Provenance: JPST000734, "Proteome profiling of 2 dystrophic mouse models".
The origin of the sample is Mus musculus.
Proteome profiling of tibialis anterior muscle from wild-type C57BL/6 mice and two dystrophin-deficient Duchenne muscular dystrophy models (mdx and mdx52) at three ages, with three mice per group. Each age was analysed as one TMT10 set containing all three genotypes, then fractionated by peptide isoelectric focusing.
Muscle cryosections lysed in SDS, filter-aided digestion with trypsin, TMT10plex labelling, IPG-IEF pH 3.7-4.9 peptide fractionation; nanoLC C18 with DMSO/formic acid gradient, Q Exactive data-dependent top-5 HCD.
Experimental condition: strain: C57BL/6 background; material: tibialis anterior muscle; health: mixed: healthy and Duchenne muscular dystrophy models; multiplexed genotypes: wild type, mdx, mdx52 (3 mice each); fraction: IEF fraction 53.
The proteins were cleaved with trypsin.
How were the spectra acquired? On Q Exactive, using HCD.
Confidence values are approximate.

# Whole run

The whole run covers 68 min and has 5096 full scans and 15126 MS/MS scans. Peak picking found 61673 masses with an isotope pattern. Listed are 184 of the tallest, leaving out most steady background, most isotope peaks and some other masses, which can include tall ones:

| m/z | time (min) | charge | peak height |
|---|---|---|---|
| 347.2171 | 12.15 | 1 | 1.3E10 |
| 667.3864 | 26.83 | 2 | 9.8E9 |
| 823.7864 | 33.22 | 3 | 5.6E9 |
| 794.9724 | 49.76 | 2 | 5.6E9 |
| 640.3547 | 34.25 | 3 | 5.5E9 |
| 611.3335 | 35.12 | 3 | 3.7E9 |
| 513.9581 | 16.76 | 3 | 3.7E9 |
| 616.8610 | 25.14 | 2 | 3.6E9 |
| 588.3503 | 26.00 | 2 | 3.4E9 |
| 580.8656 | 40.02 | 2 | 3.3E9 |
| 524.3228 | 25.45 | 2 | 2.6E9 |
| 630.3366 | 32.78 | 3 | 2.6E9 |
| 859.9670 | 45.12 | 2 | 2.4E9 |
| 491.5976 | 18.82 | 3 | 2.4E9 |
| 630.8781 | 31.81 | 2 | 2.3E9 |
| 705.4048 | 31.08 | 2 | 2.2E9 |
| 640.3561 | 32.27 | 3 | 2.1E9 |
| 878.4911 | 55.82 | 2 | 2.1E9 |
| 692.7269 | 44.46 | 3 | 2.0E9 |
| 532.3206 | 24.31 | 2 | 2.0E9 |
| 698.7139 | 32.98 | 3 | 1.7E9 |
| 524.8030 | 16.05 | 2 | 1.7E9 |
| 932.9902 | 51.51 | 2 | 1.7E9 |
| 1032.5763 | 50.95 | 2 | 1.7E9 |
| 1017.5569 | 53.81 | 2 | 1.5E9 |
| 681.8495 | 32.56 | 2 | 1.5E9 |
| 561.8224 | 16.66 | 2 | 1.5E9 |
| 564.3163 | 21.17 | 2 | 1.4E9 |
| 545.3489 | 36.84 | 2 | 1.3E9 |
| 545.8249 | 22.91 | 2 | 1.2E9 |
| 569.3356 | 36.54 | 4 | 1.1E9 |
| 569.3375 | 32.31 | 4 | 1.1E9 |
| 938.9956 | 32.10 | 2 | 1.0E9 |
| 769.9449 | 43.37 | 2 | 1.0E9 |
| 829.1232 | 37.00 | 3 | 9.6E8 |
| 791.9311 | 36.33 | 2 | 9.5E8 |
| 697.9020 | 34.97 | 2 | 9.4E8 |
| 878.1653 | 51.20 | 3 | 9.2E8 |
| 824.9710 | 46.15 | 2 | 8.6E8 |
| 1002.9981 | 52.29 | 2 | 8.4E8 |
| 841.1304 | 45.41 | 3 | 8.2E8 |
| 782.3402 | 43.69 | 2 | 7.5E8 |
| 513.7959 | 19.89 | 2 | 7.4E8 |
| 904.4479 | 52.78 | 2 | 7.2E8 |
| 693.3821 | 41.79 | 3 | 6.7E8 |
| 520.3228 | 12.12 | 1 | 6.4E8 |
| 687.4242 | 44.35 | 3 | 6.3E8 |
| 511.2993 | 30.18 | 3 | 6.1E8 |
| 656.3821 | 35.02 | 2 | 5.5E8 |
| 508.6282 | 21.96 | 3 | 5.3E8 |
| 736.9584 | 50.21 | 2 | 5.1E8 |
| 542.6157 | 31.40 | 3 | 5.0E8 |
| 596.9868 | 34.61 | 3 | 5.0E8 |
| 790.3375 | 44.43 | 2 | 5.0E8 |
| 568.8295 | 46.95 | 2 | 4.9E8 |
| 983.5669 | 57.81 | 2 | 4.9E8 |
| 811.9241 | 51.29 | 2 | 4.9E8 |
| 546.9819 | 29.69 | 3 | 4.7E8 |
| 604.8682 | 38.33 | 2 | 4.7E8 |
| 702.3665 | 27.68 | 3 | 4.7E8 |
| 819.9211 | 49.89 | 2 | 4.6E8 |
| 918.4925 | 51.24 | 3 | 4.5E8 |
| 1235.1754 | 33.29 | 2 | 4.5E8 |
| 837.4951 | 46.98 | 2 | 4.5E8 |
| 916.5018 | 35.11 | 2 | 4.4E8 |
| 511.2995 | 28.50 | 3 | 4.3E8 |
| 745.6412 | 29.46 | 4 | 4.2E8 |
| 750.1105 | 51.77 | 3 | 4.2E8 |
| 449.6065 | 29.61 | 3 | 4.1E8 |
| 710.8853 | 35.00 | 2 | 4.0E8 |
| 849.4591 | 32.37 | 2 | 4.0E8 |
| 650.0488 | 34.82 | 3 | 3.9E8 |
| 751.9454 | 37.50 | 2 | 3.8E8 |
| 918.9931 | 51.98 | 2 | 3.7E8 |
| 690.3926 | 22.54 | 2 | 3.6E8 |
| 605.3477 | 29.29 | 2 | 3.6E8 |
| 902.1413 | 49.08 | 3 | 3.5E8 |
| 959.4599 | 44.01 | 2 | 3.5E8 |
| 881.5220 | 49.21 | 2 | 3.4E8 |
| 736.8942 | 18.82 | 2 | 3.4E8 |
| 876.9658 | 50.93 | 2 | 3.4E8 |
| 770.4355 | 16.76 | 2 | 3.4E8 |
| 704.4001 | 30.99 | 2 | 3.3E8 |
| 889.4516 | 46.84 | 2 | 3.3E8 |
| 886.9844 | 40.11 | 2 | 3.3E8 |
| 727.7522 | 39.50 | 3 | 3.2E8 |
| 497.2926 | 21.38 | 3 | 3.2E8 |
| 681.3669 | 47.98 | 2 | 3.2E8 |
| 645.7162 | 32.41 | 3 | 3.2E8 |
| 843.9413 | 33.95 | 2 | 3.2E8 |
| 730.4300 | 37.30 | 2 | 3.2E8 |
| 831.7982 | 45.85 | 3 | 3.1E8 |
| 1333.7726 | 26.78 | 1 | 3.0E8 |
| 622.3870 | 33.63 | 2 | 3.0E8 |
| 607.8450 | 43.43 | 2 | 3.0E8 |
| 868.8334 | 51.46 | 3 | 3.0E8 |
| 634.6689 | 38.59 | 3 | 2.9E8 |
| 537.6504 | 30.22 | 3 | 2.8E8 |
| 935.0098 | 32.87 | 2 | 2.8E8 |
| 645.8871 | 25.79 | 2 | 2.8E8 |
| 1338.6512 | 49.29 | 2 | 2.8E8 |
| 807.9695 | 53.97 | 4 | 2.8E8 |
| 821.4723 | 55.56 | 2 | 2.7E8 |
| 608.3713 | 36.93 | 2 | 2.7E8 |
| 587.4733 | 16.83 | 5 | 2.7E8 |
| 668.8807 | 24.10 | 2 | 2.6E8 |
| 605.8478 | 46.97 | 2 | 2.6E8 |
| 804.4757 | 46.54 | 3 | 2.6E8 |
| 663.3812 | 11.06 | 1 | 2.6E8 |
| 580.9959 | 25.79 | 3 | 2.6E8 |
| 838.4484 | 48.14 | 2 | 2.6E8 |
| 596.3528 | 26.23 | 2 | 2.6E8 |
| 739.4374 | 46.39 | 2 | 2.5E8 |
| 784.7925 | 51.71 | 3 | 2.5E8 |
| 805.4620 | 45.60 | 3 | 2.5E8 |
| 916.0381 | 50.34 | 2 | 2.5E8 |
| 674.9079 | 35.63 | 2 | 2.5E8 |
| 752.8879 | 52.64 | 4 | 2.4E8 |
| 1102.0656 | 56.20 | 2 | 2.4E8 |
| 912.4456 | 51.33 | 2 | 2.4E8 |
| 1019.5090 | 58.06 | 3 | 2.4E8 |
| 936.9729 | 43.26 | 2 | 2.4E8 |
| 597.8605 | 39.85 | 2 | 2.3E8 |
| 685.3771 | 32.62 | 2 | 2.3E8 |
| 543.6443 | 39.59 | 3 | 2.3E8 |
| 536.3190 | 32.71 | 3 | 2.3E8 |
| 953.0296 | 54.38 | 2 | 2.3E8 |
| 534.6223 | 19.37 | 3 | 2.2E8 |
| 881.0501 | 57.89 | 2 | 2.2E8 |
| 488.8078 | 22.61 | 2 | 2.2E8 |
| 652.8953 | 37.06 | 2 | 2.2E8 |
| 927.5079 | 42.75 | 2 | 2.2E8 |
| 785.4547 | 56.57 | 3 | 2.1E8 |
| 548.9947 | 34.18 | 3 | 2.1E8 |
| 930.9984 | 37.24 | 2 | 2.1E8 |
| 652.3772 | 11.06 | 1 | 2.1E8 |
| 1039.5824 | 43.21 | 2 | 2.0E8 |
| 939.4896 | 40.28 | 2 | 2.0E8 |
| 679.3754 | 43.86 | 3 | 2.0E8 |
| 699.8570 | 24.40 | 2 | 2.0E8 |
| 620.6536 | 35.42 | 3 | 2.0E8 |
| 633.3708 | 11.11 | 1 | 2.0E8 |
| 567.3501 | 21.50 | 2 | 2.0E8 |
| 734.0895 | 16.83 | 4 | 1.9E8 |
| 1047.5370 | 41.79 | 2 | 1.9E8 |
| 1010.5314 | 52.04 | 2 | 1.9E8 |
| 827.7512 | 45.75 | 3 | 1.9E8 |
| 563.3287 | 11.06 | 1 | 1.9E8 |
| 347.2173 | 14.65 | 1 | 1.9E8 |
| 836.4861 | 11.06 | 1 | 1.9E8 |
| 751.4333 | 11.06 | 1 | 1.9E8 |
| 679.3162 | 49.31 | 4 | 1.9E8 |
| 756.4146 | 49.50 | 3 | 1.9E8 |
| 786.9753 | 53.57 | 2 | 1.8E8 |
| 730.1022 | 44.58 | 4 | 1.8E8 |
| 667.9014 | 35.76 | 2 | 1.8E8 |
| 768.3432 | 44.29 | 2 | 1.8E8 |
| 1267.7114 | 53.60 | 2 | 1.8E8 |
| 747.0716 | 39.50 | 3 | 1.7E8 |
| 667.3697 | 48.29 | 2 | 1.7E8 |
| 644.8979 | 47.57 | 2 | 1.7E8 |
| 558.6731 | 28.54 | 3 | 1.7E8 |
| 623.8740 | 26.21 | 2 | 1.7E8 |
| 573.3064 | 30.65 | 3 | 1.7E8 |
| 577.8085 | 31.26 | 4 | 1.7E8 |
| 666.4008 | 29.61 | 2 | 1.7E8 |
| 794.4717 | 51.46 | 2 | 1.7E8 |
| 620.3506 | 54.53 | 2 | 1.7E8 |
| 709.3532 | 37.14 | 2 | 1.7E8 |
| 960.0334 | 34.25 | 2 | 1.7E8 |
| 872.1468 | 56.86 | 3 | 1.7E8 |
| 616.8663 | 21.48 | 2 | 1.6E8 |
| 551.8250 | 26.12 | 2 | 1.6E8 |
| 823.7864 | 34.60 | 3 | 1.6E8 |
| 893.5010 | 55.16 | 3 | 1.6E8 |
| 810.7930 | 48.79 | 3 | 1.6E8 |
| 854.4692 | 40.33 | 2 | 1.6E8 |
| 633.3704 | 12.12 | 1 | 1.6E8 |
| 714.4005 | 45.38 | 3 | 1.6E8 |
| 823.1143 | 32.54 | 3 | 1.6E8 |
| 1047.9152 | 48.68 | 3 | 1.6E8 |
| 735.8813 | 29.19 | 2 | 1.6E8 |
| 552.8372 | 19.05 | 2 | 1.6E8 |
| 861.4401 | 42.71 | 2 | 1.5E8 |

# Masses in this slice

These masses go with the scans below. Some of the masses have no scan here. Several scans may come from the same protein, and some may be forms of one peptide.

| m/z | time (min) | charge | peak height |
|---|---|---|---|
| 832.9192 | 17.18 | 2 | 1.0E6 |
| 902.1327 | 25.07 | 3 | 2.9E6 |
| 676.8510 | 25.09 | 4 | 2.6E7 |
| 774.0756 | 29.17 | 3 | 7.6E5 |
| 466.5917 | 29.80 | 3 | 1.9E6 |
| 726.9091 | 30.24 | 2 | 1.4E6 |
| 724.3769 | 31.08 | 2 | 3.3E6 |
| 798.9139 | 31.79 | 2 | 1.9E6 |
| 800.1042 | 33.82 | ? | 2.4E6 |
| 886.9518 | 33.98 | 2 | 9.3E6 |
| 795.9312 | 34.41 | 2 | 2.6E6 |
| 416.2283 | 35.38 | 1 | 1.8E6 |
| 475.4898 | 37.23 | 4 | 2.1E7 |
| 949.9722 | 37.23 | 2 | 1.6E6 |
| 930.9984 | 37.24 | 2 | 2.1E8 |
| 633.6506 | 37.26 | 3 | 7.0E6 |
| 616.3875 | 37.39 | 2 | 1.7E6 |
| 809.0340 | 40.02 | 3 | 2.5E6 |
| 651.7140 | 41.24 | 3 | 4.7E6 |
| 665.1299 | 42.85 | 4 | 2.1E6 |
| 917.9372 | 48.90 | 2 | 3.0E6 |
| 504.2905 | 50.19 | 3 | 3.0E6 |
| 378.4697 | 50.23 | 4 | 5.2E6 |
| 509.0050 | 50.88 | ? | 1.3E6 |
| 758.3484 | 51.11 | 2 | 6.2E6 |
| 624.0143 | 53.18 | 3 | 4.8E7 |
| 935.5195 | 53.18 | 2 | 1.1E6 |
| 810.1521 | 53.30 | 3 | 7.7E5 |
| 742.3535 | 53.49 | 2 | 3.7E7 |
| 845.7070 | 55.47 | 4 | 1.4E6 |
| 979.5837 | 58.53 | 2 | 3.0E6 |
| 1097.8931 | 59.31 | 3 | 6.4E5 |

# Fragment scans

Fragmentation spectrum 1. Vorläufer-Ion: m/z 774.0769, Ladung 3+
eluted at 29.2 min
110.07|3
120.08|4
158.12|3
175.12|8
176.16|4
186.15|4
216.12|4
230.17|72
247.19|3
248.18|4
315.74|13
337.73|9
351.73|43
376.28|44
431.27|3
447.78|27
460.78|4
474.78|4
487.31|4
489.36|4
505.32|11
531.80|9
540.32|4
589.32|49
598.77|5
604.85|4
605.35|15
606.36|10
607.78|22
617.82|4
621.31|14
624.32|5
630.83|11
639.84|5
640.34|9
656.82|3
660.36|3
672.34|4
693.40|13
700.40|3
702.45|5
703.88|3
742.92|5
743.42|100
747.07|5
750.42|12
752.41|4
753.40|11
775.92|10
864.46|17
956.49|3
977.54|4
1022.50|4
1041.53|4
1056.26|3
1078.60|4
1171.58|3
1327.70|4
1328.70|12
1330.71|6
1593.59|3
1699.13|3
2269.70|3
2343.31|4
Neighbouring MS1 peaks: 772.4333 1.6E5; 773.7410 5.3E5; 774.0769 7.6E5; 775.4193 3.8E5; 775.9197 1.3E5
Labelled peaks: 376.28 y1, 505.32 y2, 606.36 y3, 693.40 y4, 750.42 y5, 864.46 y6, 977.54 y7, 1078.60 y8, 702.45 b2, 351.73 b2^2, 621.31 b6^2, 487.31 y2-H2O, 230.17 tag ion
Proposed peptides:
* [TMT6plex]-K[TMT6plex]DM[Oxidation]YNDTLNGSTEK[TMT6plex] at M+1 (99%)
Protein: KH domain-containing RNA-binding protein QKI (Qki, Q9QYS9)

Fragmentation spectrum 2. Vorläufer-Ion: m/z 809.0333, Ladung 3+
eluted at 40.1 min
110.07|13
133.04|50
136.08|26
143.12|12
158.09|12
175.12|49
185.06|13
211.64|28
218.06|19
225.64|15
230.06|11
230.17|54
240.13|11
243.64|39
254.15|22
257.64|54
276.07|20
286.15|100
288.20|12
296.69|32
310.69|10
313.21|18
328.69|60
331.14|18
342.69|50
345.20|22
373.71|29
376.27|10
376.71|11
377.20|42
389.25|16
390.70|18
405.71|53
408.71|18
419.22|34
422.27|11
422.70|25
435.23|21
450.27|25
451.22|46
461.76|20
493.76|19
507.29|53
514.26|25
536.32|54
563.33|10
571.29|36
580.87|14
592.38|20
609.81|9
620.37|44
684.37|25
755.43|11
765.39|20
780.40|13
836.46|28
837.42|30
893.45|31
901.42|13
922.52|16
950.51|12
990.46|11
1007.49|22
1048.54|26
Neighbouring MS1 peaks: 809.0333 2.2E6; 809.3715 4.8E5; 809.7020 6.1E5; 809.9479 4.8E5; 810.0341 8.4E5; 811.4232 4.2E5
Labelled peaks: 175.12 y1, 288.20 y2, 389.25 y3, 536.32 y4, 765.39 y6, 893.45 y8, 1007.49 y9, 377.20 b1, 514.26 b2, 257.64 b2^2, 571.29 b3, 286.15 b3^2, 684.37 b4, 342.69 b4^2, 422.70 b5^2, 901.42 b6, 451.22 b6^2, 158.09 y1-NH3, 990.46 y9-NH3, 450.27 b2-CH4SO, 507.29 b3-CH4SO, 620.37 b4-CH4SO, 780.40 b5-CH4SO, 950.51 b7-CH4SO, 331.14 internal GLC[Carbamidomethyl], 110.07 imm(H), 133.04 imm(C(cam)), 230.17 tag ion
Proposed peptides:
* [TMT6plex]-M[Oxidation]HGLC[Carbamidomethyl]GIC[Carbamidomethyl]DENGANDFTLR (99%)
Protein: von Willebrand factor (Vwf, Q8CIZ8)

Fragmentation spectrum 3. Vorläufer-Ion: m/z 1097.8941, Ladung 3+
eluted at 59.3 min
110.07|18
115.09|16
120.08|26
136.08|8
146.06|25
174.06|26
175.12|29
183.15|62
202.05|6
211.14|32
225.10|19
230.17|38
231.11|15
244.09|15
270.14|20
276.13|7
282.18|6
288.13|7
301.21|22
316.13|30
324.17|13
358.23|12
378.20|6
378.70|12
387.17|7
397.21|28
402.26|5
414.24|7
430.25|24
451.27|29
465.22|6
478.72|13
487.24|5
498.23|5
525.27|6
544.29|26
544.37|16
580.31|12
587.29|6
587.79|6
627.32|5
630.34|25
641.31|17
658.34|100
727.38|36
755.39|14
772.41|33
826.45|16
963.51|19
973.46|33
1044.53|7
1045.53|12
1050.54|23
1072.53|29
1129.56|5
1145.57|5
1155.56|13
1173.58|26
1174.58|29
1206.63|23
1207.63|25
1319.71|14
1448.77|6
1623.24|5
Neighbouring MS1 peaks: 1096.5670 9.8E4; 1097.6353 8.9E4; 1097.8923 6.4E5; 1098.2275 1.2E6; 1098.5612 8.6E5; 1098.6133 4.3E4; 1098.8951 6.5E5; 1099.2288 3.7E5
Labelled peaks: 175.12 y1, 451.27 y3, 580.31 y4, 727.38 y5, 826.45 y6, 963.51 y7, 1050.54 y8, 1206.63 y10, 1319.71 y11, 301.21 b1, 430.25 b2, 544.29 b3, 658.34 b4, 755.39 b5, 973.46 b6, 1072.53 b7, 1173.58 b8, 641.31 b4-NH3, 1155.56 b8-H2O, 402.26 a2, 630.34 a4, 1044.53 a7, 183.15 internal PI-CO, 211.14 internal PI, 225.10 internal SH, 244.09 internal EN, 276.13 internal QF, 282.18 internal PIA, 288.13 internal PW[Dioxidation]-CO, 316.13 internal PW[Dioxidation], 324.17 internal VSH, 397.21 internal PIAD, 525.27 internal PIADQ, 110.07 imm(H), 120.08 imm(F), 136.08 imm(Y), 230.17 tag ion, 1174.58 b8 iso1, 1207.63 y10 iso1
Proposed peptides:
* [TMT6plex]-AENNPW[Dioxidation]VTPIADQFQLGVSHVFEYIR (90%)
Protein: Ras suppressor protein 1 (Rsu1, Q01730)

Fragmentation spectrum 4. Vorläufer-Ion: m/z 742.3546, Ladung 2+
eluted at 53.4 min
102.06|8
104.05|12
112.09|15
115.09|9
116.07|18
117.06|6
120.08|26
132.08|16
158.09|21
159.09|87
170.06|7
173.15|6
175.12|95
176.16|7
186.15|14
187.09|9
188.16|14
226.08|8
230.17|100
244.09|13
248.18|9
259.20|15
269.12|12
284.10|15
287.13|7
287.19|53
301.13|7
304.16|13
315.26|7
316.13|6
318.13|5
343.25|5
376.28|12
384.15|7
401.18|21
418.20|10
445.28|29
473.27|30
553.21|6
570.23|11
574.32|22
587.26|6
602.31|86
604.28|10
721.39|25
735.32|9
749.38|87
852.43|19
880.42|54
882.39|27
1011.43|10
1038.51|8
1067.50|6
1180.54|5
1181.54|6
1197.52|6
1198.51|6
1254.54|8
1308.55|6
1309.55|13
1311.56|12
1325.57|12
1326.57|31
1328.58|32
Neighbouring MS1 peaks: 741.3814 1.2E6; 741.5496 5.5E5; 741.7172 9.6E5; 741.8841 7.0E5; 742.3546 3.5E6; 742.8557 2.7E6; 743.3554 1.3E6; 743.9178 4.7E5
Labelled peaks: 175.12 y1, 304.16 y2, 418.20 y3, 604.28 y4, 735.32 y5, 882.39 y6, 1011.43 y7, 1197.52 y8, 287.19 b1, 473.27 b2, 602.31 b3, 749.38 b4, 880.42 b5, 1180.54 b7, 158.09 y1-NH3, 287.13 y2-NH3, 401.18 y3-NH3, 587.26 y4-NH3, 259.20 a1, 445.28 a2, 574.32 a3, 721.39 a4, 852.43 a5, 226.08 internal NE-H2O, 244.09 internal NE, 301.13 internal WN, 316.13 internal WE, 318.13 internal MW, 102.06 imm(E), 104.05 imm(M), 112.09 imm(R-NH3), 120.08 imm(F), 159.09 imm(W), 230.17 tag ion, 1181.54 b7 iso1
Proposed peptides:
* [TMT6plex]-GWEFMWNER (99%)
Protein: Creatine kinase S-type, mitochondrial (Ckmt2, Q6P8J7) (or a close relative)

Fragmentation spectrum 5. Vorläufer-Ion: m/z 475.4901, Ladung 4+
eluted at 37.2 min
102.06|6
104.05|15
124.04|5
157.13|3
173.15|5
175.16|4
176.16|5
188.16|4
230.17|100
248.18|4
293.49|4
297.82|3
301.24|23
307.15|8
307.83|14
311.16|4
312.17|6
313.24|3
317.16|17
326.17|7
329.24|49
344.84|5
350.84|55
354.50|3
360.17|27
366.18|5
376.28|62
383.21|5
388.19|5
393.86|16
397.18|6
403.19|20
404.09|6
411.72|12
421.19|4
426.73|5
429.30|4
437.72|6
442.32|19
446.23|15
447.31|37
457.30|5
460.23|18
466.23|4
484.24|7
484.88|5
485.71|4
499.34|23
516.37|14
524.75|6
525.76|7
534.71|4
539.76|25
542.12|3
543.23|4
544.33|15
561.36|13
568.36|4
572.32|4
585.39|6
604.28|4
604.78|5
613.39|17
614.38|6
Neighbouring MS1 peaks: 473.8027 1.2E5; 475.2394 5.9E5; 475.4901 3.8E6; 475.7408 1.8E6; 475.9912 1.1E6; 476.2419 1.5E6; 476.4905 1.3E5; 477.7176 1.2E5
Labelled peaks: 376.28 y1, 447.31 y2, 561.36 y3, 329.24 b1, 442.32 b2, 499.34 b3, 613.39 b4, 429.30 y2-H2O, 544.33 y3-NH3, 421.19 y5-H2O^2, 485.71 y6-H2O^2, 543.23 y7-NH3^2, 301.24 a1, 585.39 a4, 542.12 internal NEE[Cation:Ca]M, 102.06 imm(E), 104.05 imm(M), 230.17 tag ion
Proposed peptides:
* [TMT6plex]-VLGNPSNEEMNAK[TMT6plex] with a calcium ion in place of two protons (+37.947 Da); the site is not settled (90%)
Protein: Myosin light chain 1/3, skeletal muscle isoform (Myl1, P05977)

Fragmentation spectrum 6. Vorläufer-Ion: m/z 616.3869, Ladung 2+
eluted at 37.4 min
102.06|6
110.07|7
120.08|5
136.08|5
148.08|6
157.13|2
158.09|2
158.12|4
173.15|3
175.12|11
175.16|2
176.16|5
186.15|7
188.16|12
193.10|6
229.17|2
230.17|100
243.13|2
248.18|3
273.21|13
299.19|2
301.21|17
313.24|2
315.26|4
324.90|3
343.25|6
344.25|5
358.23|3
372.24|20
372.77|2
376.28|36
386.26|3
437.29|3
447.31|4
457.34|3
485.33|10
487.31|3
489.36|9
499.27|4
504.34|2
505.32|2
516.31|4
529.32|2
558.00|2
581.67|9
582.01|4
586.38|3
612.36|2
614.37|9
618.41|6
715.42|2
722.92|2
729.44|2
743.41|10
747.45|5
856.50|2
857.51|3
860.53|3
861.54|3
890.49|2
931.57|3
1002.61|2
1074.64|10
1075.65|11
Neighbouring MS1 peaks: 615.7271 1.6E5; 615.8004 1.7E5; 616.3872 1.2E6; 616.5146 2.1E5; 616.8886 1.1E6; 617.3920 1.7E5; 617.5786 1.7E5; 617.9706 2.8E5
Labelled peaks: 376.28 y1, 489.36 y2, 618.41 y3, 747.45 y4, 860.53 y5, 931.57 y6, 301.21 b1, 372.24 b2, 485.33 b3, 614.37 b4, 743.41 b5, 856.50 b6, 729.44 y4-H2O, 273.21 a1, 344.25 a2, 457.34 a3, 586.38 a4, 715.42 a5, 102.06 imm(E), 230.17 tag ion, 861.54 y5 iso1
Proposed peptides:
* [TMT6plex]-AAIEEIK[TMT6plex] (50%)
* [TMT6plex]-AAIEELK[TMT6plex] (50%)
Mass alone cannot separate the I and L versions.
Protein: SH3 domain-containing kinase-binding protein 1 (Sh3kbp1, Q8R550) (or a close relative)

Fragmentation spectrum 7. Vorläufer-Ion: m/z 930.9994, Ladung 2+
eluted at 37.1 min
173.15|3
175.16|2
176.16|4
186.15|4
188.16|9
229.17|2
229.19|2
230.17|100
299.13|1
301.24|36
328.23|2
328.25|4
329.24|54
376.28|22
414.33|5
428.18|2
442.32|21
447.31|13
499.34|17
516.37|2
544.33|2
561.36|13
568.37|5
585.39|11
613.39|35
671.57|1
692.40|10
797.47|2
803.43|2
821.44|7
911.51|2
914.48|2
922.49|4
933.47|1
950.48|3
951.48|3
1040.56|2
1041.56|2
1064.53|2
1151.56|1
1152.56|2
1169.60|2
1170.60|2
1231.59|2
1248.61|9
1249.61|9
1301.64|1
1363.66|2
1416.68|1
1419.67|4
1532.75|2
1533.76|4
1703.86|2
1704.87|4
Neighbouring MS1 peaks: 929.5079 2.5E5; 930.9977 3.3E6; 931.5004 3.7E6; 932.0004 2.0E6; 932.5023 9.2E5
Relative to scan 5, this peptide measures about 37.95 Da lighter. Shared peaks include scan 5's b1, b2, b3, b4, y1, y2 and y3.
Labelled peaks: 376.28 y1, 447.31 y2, 561.36 y3, 692.40 y4, 821.44 y5, 950.48 y6, 1064.53 y7, 1151.56 y8, 1248.61 y9, 1419.67 y11, 1532.75 y12, 329.24 b1, 442.32 b2, 499.34 b3, 613.39 b4, 797.47 b6, 911.51 b7, 1040.56 b8, 1169.60 b9, 544.33 y3-NH3, 803.43 y5-H2O, 1231.59 y9-NH3, 1152.56 b9-NH3, 301.24 a1, 414.33 a2, 585.39 a4, 922.49 precursor-NH3^2, 299.13 internal NPS, 428.18 internal PSNE, 230.17 tag ion, 951.48 y6 iso1, 1041.56 b8 iso1, 1170.60 b9 iso1, 1249.61 y9 iso1, 1533.76 y12 iso1
Proposed peptides:
* [TMT6plex]-VLGNPSNEEMNAK[TMT6plex] (99%)
Protein: Myosin light chain 1/3, skeletal muscle isoform (Myl1, P05977)

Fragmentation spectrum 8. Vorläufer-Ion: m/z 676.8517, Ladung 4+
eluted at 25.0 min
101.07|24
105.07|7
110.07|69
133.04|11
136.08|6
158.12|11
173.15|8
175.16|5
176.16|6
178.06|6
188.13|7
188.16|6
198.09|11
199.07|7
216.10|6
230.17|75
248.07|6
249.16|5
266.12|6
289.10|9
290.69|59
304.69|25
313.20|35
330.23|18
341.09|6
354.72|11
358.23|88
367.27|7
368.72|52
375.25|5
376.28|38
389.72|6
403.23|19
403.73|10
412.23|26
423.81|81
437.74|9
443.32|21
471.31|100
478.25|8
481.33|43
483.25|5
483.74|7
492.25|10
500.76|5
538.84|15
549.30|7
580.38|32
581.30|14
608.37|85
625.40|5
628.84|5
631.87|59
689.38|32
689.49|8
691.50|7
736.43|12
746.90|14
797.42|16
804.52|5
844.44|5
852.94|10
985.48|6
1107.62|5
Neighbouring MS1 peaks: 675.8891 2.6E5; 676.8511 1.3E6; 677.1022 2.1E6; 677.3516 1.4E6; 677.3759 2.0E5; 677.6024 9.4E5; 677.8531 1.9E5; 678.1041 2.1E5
Labelled peaks: 376.28 y1, 367.27 y2^2, 423.81 y3^2, 481.33 y4^2, 538.84 y5^2, 631.87 y7^2, 689.38 y8^2, 746.90 y9^2, 797.42 y10^2, 358.23 b1, 471.31 b2, 608.37 b3, 304.69 b3^2, 736.43 b4, 368.72 b4^2, 412.23 b5^2, 492.25 b6^2, 852.94 y11-NH3^2, 403.23 b5-H2O^2, 403.73 b5-NH3^2, 483.25 b6-H2O^2, 330.23 a1, 443.32 a2, 580.38 a3, 198.09 internal QS-H2O, 216.10 internal QS, 248.07 internal SC[Carbamidomethyl], 266.12 internal HQ, 289.10 internal C[Carbamidomethyl]Q, 101.07 imm(Q), 110.07 imm(H), 133.04 imm(C(cam)), 230.17 tag ion
Proposed peptides:
* [TMT6plex]-QLHQSC[Carbamidomethyl]QTDDGEDDLK[TMT6plex]K[TMT6plex] (99%)
Protein: COP9 signalosome complex subunit 2 (Cops2, P61202)

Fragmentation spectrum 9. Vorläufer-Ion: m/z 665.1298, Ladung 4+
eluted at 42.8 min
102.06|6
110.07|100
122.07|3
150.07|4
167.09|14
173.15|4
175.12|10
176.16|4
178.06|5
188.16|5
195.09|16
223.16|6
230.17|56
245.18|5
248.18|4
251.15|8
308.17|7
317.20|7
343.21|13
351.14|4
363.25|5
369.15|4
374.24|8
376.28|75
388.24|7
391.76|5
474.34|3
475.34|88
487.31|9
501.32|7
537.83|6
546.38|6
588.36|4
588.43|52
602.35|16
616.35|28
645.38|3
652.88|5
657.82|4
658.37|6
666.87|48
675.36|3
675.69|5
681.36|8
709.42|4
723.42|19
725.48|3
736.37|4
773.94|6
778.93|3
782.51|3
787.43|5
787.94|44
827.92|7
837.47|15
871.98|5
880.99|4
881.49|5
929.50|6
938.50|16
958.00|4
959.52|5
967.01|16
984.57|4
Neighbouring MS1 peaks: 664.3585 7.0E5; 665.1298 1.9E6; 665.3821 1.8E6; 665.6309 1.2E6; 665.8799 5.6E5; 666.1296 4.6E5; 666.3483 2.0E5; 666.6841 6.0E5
Labelled peaks: 376.28 y1, 475.34 y2, 588.43 y3, 725.48 y4, 363.25 y4^2, 782.51 y5, 391.76 y5^2, 984.57 y7, 317.20 b1, 388.24 b2, 501.32 b3, 616.35 b4, 487.31 b5^2, 537.83 b6^2, 602.35 b7^2, 666.87 b8^2, 723.42 b9^2, 787.94 b10^2, 837.47 b11^2, 880.99 b12^2, 938.50 b13^2, 967.01 b14^2, 658.37 b8-NH3^2, 778.93 b10-H2O^2, 871.98 b12-H2O^2, 929.50 b13-H2O^2, 958.00 b14-H2O^2, 167.09 internal GH-CO, 195.09 internal GH, 223.16 internal HL-CO, 251.15 internal HL, 308.17 internal GHL, 102.06 imm(E), 110.07 imm(H), 230.17 tag ion, 881.49 b12^2 iso1
Proposed peptides:
* [TMT6plex]-SALDK[TMT6plex]TEELEVSN[Deamidated]GHLVK[TMT6plex] (98%)
Protein: Isoform 2 of Leucine-rich repeat flightless-interacting protein 1 (Lrrfip1, Q3UZ39-2) (or a close relative)

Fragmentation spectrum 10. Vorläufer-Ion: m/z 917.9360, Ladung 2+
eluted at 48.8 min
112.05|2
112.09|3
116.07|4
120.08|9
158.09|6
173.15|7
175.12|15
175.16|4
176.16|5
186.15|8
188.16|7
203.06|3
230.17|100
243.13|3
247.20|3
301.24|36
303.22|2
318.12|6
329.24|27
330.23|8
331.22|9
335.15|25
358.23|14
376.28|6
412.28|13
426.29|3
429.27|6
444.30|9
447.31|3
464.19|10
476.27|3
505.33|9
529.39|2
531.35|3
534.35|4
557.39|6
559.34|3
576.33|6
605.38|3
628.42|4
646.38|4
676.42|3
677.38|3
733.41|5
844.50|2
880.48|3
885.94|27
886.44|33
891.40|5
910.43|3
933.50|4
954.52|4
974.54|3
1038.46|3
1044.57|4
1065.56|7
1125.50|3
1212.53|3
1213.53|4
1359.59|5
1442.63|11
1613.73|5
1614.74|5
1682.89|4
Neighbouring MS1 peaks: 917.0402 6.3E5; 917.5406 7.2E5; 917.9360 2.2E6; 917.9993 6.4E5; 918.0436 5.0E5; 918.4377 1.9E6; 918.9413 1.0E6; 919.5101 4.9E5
Labelled peaks: 175.12 y1, 335.15 y2, 464.19 y3, 891.40 y7, 1038.46 y8, 1125.50 y9, 1212.53 y10, 1359.59 y11, 329.24 b1, 476.27 b2, 158.09 y1-NH3, 318.12 y2-NH3, 1442.63 y12-CH4SO, 412.28 b2-CH4SO, 559.34 b3-CH4SO, 646.38 b4-CH4SO, 733.41 b5-CH4SO, 880.48 b6-CH4SO, 1065.56 b8-CH4SO, 301.24 a1, 885.94 precursor-CH4SO^2, 112.09 imm(R-NH3), 120.08 imm(F), 230.17 tag ion, 886.44 precursor-CH4SO^2 iso1, 1213.53 y10 iso1
Proposed peptides:
* [TMT6plex]-VM[Oxidation]FSSFGQIEEC[Carbamidomethyl]R (99%)
Protein: CUGBP Elav-like family member 1 (Celf1, P28659)

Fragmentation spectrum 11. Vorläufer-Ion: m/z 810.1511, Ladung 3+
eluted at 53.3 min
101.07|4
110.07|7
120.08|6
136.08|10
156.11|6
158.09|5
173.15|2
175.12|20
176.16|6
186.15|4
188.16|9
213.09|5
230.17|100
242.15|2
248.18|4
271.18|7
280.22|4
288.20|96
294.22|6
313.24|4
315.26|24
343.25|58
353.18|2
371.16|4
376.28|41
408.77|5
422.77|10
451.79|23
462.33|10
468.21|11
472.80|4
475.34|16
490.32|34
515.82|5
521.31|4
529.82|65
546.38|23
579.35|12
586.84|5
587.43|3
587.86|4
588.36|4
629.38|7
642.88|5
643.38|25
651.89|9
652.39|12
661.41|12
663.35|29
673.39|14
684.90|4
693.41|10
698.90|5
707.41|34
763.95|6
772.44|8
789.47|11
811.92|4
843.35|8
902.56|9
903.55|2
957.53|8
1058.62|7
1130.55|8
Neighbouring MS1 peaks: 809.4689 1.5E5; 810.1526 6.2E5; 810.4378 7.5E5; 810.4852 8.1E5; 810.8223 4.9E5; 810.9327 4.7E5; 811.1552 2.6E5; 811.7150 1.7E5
Labelled peaks: 376.28 y1, 475.34 y2, 546.38 y3, 661.41 y4, 789.47 y5, 587.43 b1, 294.22 b1^2, 422.77 b3^2, 1058.62 b5, 529.82 b5^2, 579.35 b6^2, 643.38 b7^2, 707.41 b8^2, 763.95 b9^2, 772.44 y5-NH3, 698.90 b8-NH3^2, 101.07 imm(Q), 230.17 tag ion
Proposed peptides:
* [TMT6plex]-K[TMT6plex]QEVDVQQLIQDAVK[TMT6plex] (99%)
Protein: Gasdermin-E (Gsdme, Q9Z2D3)

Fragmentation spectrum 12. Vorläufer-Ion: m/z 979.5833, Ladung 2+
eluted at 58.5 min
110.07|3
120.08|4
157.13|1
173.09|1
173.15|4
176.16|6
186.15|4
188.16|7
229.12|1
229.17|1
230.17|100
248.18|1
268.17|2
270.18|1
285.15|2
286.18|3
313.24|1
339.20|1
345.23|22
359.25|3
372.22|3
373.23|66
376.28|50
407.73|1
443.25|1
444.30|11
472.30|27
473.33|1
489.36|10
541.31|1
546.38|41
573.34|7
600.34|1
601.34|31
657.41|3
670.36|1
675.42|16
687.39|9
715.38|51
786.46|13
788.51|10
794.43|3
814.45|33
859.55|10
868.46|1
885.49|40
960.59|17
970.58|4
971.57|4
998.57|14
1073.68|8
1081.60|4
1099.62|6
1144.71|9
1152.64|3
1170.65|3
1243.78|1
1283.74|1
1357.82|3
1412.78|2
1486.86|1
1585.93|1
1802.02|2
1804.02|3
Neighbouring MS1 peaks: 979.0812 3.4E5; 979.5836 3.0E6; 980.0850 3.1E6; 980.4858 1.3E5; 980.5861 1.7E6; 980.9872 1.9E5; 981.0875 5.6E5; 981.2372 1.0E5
Labelled peaks: 376.28 y1, 489.36 y2, 546.38 y3, 675.42 y4, 788.51 y5, 859.55 y6, 960.59 y7, 1073.68 y8, 1144.71 y9, 1243.78 y10, 1357.82 y11, 1486.86 y12, 1585.93 y13, 373.23 b1, 472.30 b2, 601.34 b3, 715.38 b4, 814.45 b5, 885.49 b6, 998.57 b7, 1099.62 b8, 1170.65 b9, 1283.74 b10, 1412.78 b11, 359.25 y1-NH3, 657.41 y4-H2O, 868.46 b6-NH3, 1081.60 b8-H2O, 1152.64 b9-H2O, 345.23 a1, 444.30 a2, 573.34 a3, 687.39 a4, 786.46 a5, 970.58 precursor-H2O^2, 173.09 internal TA, 229.12 internal VE, 268.17 internal AIT-H2O, 285.15 internal NVA, 286.18 internal AIT, 230.17 tag ion
Proposed peptides:
* [TMT6plex]-E[Methyl]VENVAITALEGLK[TMT6plex] (90%)
Protein: Creatine kinase S-type, mitochondrial (Ckmt2, Q6P8J7)

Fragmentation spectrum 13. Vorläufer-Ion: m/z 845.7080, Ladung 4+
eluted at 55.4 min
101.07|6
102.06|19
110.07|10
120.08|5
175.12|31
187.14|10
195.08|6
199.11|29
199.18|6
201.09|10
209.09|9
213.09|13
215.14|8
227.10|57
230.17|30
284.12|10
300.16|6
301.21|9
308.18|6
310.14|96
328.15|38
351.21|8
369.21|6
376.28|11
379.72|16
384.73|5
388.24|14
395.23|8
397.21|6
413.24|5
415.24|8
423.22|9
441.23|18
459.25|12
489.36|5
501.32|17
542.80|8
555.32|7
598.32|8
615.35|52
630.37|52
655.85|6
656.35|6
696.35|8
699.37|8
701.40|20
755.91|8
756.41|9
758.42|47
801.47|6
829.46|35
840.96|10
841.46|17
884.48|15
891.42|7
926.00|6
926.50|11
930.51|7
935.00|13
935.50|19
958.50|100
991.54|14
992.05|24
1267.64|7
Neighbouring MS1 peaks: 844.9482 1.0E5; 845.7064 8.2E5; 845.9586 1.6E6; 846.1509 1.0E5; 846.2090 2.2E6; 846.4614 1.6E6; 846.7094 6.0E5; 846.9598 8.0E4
Labelled peaks: 175.12 y1, 615.35 y4, 308.18 y4^2, 542.80 y9^2, 655.85 y11^2, 699.37 y12^2, 755.91 y13^2, 840.96 y15^2, 884.48 y16^2, 935.00 y17^2, 991.54 y18^2, 301.21 b1, 388.24 b2, 501.32 b3, 630.37 b4, 701.40 b5, 758.42 b6, 829.46 b7, 958.50 b8, 598.32 y4-NH3, 926.00 y17-H2O^2, 926.50 y17-NH3^2, 1267.64 b11-H2O, 801.47 a7, 930.51 a8, 187.14 internal TI-CO, 199.11 internal EP-CO, 201.09 internal EA, 209.09 internal EP-H2O, 215.14 internal TI, 227.10 internal EP, 284.12 internal PEG, 300.16 internal EGL, 310.14 internal PET-H2O, 328.15 internal PET, 397.21 internal PEGL, 413.24 internal LAID, 441.23 internal HFR, 102.06 imm(E), 110.07 imm(H), 120.08 imm(F), 230.17 tag ion, 656.35 y11^2 iso1, 756.41 y13^2 iso1, 841.46 y15^2 iso1, 935.50 y17^2 iso1, 992.05 y18^2 iso1
Proposed peptides:
* [TMT6plex]-ASLEAGAEPETIITSGLISPEGLAIDHFRR (99%)
Protein: Nidogen-2 (Nid2, O88322)

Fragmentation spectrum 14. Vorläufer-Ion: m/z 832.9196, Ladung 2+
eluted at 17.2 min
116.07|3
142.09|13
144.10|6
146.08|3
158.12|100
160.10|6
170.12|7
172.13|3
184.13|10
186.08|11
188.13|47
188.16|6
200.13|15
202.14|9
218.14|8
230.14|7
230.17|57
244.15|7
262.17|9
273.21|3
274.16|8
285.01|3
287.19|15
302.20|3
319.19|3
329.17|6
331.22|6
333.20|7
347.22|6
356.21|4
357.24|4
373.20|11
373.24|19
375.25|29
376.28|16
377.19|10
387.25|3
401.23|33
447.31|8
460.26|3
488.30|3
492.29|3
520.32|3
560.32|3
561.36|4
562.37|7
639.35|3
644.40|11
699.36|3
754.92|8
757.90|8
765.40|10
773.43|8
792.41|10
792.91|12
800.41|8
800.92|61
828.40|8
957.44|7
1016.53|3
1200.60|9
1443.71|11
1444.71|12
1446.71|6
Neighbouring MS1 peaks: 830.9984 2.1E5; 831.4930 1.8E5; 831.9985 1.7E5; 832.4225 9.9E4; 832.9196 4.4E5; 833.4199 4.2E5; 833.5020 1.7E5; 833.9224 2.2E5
Against scan 7, this peptide measures about 196.16 Da lighter. The peaks in common include scan 7's y1, y2 and y3.
Labelled peaks: 376.28 y1, 447.31 y2, 561.36 y3, 287.19 b1, 401.23 b2, 699.36 b5, 828.40 b6, 957.44 b7, 644.40 y4-CH4SO, 773.43 y5-CH4SO, 1016.53 y7-CH4SO, 1200.60 y9-CH4SO, 373.24 a2, 800.41 a6, 800.92 precursor-CH4SO^2, 230.17 tag ion
Proposed peptides:
* [TMT6plex]-GNPSNEEM[Oxidation]NAK[TMT6plex] (90%)
Protein: Myosin light chain 1/3, skeletal muscle isoform (Myl1, P05977)

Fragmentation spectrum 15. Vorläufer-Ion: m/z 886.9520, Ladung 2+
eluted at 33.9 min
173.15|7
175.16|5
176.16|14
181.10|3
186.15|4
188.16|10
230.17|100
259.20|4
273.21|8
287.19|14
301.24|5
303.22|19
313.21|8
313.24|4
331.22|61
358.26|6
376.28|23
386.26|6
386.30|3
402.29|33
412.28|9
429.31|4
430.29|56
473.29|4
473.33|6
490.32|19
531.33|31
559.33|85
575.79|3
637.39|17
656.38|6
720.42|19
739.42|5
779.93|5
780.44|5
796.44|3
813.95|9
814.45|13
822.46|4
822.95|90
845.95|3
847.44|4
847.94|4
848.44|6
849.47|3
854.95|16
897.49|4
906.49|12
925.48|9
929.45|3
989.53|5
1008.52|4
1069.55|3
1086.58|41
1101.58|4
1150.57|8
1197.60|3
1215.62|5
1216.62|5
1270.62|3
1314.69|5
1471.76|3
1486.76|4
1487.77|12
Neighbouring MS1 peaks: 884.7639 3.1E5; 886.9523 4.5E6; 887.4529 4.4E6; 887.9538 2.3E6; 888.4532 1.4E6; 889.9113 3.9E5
Labelled peaks: 376.28 y1, 490.32 y2, 637.39 y3, 331.22 b1, 430.29 b2, 559.33 b3, 656.38 b4, 358.26 y1-H2O, 473.29 y2-NH3, 720.42 y4-CH4SO, 849.47 y5-CH4SO, 906.49 y6-CH4SO, 1150.57 y8-CH4SO, 412.28 b2-H2O, 739.42 b5-CH4SO, 796.44 b6-CH4SO, 925.48 b7-CH4SO, 303.22 a1, 402.29 a2, 531.33 a3, 854.95 precursor-CH4SO^2, 230.17 tag ion
Proposed peptides:
* [TMT6plex]-TVEPM[Oxidation]GEM[Oxidation]FNK[TMT6plex] (99%)
Protein: Apolipoprotein A-IV (Apoa4, P06728)

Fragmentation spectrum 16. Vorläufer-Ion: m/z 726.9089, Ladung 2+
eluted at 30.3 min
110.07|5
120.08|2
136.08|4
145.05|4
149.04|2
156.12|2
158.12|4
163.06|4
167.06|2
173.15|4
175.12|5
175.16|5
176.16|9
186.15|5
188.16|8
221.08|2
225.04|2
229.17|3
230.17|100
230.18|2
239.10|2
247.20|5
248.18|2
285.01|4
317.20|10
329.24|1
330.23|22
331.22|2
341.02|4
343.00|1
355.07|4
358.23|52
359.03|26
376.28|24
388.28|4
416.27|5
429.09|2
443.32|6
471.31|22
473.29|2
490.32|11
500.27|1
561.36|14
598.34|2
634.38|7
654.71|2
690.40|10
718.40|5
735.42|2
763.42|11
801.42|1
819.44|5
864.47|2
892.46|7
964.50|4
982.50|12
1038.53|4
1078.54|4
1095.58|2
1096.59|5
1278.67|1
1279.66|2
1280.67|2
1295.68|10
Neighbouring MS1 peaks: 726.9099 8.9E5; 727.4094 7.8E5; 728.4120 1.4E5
Labelled peaks: 376.28 y1, 490.32 y2, 561.36 y3, 690.40 y4, 819.44 y5, 982.50 y6, 358.23 b1, 471.31 b2, 634.38 b3, 763.42 b4, 892.46 b5, 473.29 y2-NH3, 964.50 y6-H2O, 330.23 a1, 443.32 a2, 735.42 a4, 864.47 a5, 718.40 precursor-NH3^2, 136.08 imm(Y), 230.17 tag ion
Proposed peptides:
* [TMT6plex]-QIYEEANK[TMT6plex] (99%)
Protein: Crooked neck-like protein 1 (Crnkl1, P63154)

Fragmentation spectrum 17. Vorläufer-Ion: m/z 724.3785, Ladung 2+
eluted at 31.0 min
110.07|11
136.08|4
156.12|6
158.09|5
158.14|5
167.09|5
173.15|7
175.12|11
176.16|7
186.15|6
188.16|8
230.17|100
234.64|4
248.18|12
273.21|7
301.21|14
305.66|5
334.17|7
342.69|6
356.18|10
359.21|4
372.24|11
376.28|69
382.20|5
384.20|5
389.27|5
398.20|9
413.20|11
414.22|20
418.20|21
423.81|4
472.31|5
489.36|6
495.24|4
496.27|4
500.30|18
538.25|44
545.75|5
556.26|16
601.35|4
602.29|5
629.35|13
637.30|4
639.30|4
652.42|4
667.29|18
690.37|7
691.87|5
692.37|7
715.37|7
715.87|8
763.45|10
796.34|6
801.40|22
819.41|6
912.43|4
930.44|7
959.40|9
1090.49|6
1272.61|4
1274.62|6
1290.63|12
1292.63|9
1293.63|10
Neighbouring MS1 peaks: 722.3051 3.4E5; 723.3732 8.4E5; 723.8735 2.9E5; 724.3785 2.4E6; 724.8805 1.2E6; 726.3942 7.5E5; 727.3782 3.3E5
Labelled peaks: 376.28 y1, 489.36 y2, 652.42 y3, 301.21 b1, 372.24 b2, 500.30 b3, 667.29 b4, 796.34 b5, 959.40 b6, 763.45 y4-H2O, 930.44 y5-H2O, 273.21 a1, 472.31 a3, 639.30 a4, 715.37 precursor-H2O^2, 136.08 imm(Y), 230.17 tag ion, 715.87 precursor-H2O^2 iso1
Proposed peptides:
* [TMT6plex]-AAQEEYIK[TMT6plex] with a calcium ion in place of two protons (+37.947 Da); the site is not settled (90%)
Protein: Fructose-bisphosphate aldolase A (Aldoa, P05064)

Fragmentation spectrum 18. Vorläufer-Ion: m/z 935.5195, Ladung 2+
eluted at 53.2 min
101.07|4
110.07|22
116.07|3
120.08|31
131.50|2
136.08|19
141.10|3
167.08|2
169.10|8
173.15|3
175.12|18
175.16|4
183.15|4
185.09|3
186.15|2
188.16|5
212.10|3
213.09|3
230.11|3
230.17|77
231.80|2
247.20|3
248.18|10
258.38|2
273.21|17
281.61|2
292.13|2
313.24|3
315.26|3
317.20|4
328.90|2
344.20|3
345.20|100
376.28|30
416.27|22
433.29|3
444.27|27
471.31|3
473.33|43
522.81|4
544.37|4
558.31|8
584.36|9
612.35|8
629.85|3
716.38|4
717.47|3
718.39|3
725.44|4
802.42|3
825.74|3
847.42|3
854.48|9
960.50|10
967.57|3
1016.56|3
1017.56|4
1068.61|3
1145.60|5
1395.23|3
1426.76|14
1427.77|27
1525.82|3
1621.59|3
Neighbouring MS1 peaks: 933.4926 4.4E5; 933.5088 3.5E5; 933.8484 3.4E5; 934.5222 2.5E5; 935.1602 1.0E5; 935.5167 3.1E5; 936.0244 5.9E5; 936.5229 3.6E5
Labelled peaks: 175.12 y1, 802.42 y6, 1016.56 y8, 1145.60 y9, 629.85 y10^2, 1426.76 y12, 1525.82 y13, 345.20 b1, 444.27 b2, 612.35 b4, 725.44 b5, 854.48 b6, 967.57 b7, 1068.61 b8, 718.39 b11-H2O^2, 317.20 a1, 416.27 a2, 584.36 a4, 141.10 internal PA-CO, 169.10 internal PA, 110.07 imm(H), 120.08 imm(F), 230.17 tag ion, 1017.56 y8 iso1
Proposed peptides:
* [TMT6plex]-DVPALEITHTFLER (99%)
Protein: Amine oxidase [flavin-containing] A (Maoa, Q64133)

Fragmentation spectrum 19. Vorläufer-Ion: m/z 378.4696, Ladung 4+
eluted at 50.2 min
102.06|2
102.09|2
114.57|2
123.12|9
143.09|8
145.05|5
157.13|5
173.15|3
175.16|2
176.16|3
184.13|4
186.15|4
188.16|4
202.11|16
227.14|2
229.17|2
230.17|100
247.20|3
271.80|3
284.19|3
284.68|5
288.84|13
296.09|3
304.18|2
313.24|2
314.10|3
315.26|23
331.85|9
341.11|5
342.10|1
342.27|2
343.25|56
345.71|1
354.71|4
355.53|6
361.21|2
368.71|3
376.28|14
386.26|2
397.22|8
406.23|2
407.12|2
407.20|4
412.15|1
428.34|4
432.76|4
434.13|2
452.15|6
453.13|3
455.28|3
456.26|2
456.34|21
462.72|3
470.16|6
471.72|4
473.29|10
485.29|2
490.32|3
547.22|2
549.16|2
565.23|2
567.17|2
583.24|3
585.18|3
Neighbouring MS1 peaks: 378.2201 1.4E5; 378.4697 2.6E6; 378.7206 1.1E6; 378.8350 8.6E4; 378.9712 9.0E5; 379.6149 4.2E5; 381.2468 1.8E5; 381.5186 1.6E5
Labelled peaks: 376.28 y1, 490.32 y2, 471.72 y6^2, 343.25 b1, 456.34 b2, 473.29 y2-NH3, 462.72 y6-H2O^2, 315.26 a1, 428.34 a2, 453.13 internal E[Cation:Ca]GVE, 102.06 imm(E), 230.17 tag ion
Proposed peptides:
* [TMT6plex]-LLLEGVENK[TMT6plex], carrying a calcium ion in place of two protons (+37.947 Da) at an undetermined site (90%)
Protein: Long-chain-fatty-acid--CoA ligase 1 (Acsl1, P41216)

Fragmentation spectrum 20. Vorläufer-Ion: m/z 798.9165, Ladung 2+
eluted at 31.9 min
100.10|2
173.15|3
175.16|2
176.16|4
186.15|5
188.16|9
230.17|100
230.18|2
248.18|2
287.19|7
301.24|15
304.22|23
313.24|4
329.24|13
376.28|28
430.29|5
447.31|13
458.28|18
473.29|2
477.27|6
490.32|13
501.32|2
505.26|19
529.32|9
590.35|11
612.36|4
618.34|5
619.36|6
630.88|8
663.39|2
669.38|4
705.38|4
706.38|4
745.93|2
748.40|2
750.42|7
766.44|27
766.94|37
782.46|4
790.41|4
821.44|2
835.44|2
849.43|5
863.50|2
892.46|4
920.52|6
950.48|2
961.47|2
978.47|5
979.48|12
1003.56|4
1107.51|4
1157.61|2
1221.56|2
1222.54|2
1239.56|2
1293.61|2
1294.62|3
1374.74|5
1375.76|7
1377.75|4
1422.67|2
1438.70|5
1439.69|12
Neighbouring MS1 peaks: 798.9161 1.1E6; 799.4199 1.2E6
Labelled peaks: 376.28 y1, 490.32 y2, 619.36 y3, 748.40 y4, 835.44 y5, 892.46 y6, 979.48 y7, 287.19 b1, 505.26 b2, 618.34 b3, 705.38 b4, 849.43 b6, 978.47 b7, 1107.51 b8, 1221.56 b9, 473.29 y2-NH3, 961.47 y7-H2O, 1293.61 y9-NH3, 477.27 a2, 590.35 a3, 821.44 a6, 950.48 a7, 230.17 tag ion
Proposed peptides:
* [TMT6plex]-GW[Dioxidation]ISGSEENK[TMT6plex] (90%)
Protein: Myoferlin (Myof, Q69ZN7)

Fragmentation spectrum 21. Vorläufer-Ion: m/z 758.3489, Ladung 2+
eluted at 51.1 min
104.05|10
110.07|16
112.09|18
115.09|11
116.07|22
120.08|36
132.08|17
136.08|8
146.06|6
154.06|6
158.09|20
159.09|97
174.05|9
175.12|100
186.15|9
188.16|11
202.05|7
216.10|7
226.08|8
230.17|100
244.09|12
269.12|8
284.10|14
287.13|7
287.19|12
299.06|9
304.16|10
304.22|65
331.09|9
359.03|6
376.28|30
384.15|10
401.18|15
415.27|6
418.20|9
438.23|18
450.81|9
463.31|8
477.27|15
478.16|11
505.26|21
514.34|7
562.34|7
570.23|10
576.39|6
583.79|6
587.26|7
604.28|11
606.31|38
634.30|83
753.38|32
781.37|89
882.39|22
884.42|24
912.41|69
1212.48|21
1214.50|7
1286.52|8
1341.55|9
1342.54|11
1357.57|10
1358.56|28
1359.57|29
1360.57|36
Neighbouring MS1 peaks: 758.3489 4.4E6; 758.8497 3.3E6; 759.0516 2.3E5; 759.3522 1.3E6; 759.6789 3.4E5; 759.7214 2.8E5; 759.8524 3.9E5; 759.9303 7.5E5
Compared with scan 4, this peptide measures about 31.99 Da heavier. The peaks in common include that scan's b1, y1, y2, y3, y4 and y6. Moved by the same mass: that scan's b2 to 505.26, b3 to 634.30, b4 to 781.37, b5 to 912.41.
Labelled peaks: 175.12 y1, 304.16 y2, 418.20 y3, 604.28 y4, 882.39 y6, 287.19 b1, 505.26 b2, 634.30 b3, 781.37 b4, 912.41 b5, 158.09 y1-NH3, 287.13 y2-NH3, 401.18 y3-NH3, 587.26 y4-NH3, 1212.48 y8-NH3, 477.27 a2, 606.31 a3, 753.38 a4, 884.42 a5, 216.10 internal NE-CO, 226.08 internal NE-H2O, 244.09 internal NE, 104.05 imm(M), 112.09 imm(R-NH3), 120.08 imm(F), 159.09 imm(W), 230.17 tag ion
Proposed peptides:
* [TMT6plex]-GW[Dioxidation]EFMWNER (90%)
Protein: Creatine kinase S-type, mitochondrial (Ckmt2, Q6P8J7) (or a close relative)

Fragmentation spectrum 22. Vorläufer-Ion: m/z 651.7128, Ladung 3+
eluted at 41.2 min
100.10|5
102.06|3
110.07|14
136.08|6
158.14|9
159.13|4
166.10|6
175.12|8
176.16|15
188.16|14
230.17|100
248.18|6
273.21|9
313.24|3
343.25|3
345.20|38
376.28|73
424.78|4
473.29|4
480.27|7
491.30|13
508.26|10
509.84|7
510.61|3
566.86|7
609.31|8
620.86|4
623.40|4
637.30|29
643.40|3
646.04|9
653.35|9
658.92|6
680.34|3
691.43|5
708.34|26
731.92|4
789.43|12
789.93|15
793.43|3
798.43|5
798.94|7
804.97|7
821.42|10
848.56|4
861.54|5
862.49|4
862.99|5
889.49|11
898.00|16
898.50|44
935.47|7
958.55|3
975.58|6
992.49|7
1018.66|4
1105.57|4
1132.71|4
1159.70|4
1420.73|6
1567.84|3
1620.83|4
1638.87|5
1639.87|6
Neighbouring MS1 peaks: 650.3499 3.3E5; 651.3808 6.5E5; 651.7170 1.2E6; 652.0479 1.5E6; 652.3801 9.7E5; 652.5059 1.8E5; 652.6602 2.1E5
Labelled peaks: 376.28 y1, 491.30 y2, 848.56 y3, 424.78 y3^2, 1018.66 y5, 509.84 y5^2, 1132.71 y6, 566.86 y6^2, 623.40 y7^2, 658.92 y8^2, 804.97 y10^2, 345.20 b1, 508.26 b2, 637.30 b3, 708.34 b4, 821.42 b5, 935.47 b6, 992.49 b7, 1105.57 b8, 731.92 b9^2, 789.43 b10^2, 473.29 y2-H2O, 480.27 a2, 609.31 a3, 680.34 a4, 793.43 a5, 646.04 precursor-NH3^3, 643.40 internal GLK[TMT6plex]D, 102.06 imm(E), 136.08 imm(Y), 230.17 tag ion, 789.93 b10^2 iso1
Proposed peptides:
* [TMT6plex]-DYEALNGLK[TMT6plex]DK[TMT6plex] (99%)
Protein: Chitinase-like protein 3 (Chil3, O35744)

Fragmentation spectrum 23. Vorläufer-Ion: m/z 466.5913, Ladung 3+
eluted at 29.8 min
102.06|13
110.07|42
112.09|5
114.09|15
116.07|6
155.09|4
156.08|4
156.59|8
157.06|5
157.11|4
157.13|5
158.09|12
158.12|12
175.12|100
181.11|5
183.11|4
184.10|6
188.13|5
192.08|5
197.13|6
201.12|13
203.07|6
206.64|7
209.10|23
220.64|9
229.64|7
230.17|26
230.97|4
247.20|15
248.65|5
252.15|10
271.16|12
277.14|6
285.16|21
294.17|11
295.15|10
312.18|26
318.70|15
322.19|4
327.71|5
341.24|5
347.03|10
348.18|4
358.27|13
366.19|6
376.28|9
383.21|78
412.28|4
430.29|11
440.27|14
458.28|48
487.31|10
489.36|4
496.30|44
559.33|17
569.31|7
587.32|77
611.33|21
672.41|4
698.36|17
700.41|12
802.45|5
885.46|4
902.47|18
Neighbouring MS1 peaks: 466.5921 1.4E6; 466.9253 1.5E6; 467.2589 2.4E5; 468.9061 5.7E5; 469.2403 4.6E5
Labelled peaks: 175.12 y1, 312.18 y2, 156.59 y2^2, 383.21 y3, 496.30 y4, 248.65 y4^2, 611.33 y5, 698.36 y6, 458.28 b1, 229.64 b1^2, 587.32 b2, 294.17 b2^2, 700.41 b3, 902.47 b5, 157.11 y1-H2O, 158.09 y1-NH3, 295.15 y2-NH3, 366.19 y3-NH3, 569.31 b2-H2O, 285.16 b2-H2O^2, 430.29 a1, 559.33 a2, 672.41 a3, 181.11 internal AH-CO, 183.11 internal LS-H2O, 201.12 internal LS, 203.07 internal SD, 209.10 internal AH, 322.19 internal IAH, 102.06 imm(E), 110.07 imm(H), 112.09 imm(R-NH3), 230.17 tag ion
Proposed peptides:
* [TMT6plex]-K[Succinyl]ELSDIAHR (90%)
Protein: Fructose-bisphosphate aldolase A (Aldoa, P05064)

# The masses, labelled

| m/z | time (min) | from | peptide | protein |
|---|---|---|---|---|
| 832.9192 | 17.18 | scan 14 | [TMT6plex]-GNPSNEEM[Oxidation]NAK[TMT6plex] | Myl1 |
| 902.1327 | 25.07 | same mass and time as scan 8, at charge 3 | [TMT6plex]-QLHQSC[Carbamidomethyl]QTDDGEDDLK[TMT6plex]K[TMT6plex] | Cops2 |
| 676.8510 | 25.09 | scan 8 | [TMT6plex]-QLHQSC[Carbamidomethyl]QTDDGEDDLK[TMT6plex]K[TMT6plex] | Cops2 |
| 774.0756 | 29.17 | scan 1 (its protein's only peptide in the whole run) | [TMT6plex]-K[TMT6plex]DM[Oxidation]YNDTLNGSTEK[TMT6plex] at M+1 | Qki (rests on one peptide) |
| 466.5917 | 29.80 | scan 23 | [TMT6plex]-K[Succinyl]ELSDIAHR | Aldoa |
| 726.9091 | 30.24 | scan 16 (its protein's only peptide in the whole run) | [TMT6plex]-QIYEEANK[TMT6plex] | Crnkl1 (rests on one peptide) |
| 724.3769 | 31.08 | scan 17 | [TMT6plex]-AAQEEYIK[TMT6plex] + a calcium ion in place of two protons (+37.947 Da) (site open) | Aldoa |
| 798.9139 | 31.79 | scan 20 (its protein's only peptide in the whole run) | [TMT6plex]-GW[Dioxidation]ISGSEENK[TMT6plex] | Myof (rests on one peptide) |
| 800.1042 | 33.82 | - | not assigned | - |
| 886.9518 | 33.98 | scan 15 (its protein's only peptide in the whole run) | [TMT6plex]-TVEPM[Oxidation]GEM[Oxidation]FNK[TMT6plex] | Apoa4 (rests on one peptide) |
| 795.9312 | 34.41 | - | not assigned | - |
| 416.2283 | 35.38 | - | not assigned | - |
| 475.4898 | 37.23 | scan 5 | [TMT6plex]-VLGNPSNEEMNAK[TMT6plex] plus a calcium ion in place of two protons (+37.947 Da), site not determined | Myl1 |
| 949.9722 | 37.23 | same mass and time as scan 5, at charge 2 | [TMT6plex]-VLGNPSNEEMNAK[TMT6plex], carrying a calcium ion in place of two protons (+37.947 Da) at an undetermined site | Myl1 |
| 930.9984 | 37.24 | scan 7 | [TMT6plex]-VLGNPSNEEMNAK[TMT6plex] | Myl1 |
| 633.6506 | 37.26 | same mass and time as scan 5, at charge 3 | [TMT6plex]-VLGNPSNEEMNAK[TMT6plex] with a calcium ion in place of two protons (+37.947 Da); the site is not settled | Myl1 |
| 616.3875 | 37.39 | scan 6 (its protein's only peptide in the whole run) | [TMT6plex]-AAIEEIK[TMT6plex] (I or L uncertain) | Sh3kbp1 (or a close relative) (rests on one peptide) |
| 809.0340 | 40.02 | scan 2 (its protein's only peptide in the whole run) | [TMT6plex]-M[Oxidation]HGLC[Carbamidomethyl]GIC[Carbamidomethyl]DENGANDFTLR | Vwf (rests on one peptide) |
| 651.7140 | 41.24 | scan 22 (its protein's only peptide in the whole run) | [TMT6plex]-DYEALNGLK[TMT6plex]DK[TMT6plex] | Chil3 (rests on one peptide) |
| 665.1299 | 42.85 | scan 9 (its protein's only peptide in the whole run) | [TMT6plex]-SALDK[TMT6plex]TEELEVSN[Deamidated]GHLVK[TMT6plex] | Lrrfip1 (or a close relative) (rests on one peptide) |
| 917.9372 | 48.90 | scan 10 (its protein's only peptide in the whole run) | [TMT6plex]-VM[Oxidation]FSSFGQIEEC[Carbamidomethyl]R | Celf1 (rests on one peptide) |
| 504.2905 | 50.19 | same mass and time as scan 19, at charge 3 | [TMT6plex]-LLLEGVENK[TMT6plex] with a calcium ion in place of two protons (+37.947 Da) (unlocalised) | Acsl1 |
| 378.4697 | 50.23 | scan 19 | [TMT6plex]-LLLEGVENK[TMT6plex] plus a calcium ion in place of two protons (+37.947 Da), site not determined | Acsl1 |
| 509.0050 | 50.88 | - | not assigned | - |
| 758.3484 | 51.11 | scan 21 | [TMT6plex]-GW[Dioxidation]EFMWNER | Ckmt2 (or a close relative) |
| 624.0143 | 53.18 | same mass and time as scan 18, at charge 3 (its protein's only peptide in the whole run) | [TMT6plex]-DVPALEITHTFLER | Maoa (rests on one peptide) |
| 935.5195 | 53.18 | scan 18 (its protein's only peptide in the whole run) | [TMT6plex]-DVPALEITHTFLER | Maoa (rests on one peptide) |
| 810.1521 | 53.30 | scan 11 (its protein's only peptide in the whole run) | [TMT6plex]-K[TMT6plex]QEVDVQQLIQDAVK[TMT6plex] | Gsdme (rests on one peptide) |
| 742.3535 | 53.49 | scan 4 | [TMT6plex]-GWEFMWNER | Ckmt2 (or a close relative) |
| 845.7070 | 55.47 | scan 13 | [TMT6plex]-ASLEAGAEPETIITSGLISPEGLAIDHFRR | Nid2 |
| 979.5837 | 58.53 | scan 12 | [TMT6plex]-E[Methyl]VENVAITALEGLK[TMT6plex] | Ckmt2 |
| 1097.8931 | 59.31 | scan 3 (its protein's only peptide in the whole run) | [TMT6plex]-AENNPW[Dioxidation]VTPIADQFQLGVSHVFEYIR | Rsu1 (rests on one peptide) |

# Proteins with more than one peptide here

- Scans 4, 12 and 21: 2 peptides of Creatine kinase S-type, mitochondrial (Ckmt2, Q6P8J7). These scans cover residues 187-200 and 302-310 of its 419 residues. 1 of the peptides could also come from a close relative.
- Scans 5, 7 and 14: 2 peptides of Myosin light chain 1/3, skeletal muscle isoform (Myl1, P05977). These scans cover residues 88-100 of its 188 residues.
- Scans 17 and 23: 2 peptides of Fructose-bisphosphate aldolase A (Aldoa, P05064). These scans cover residues 14-22 and 323-330 of its 364 residues.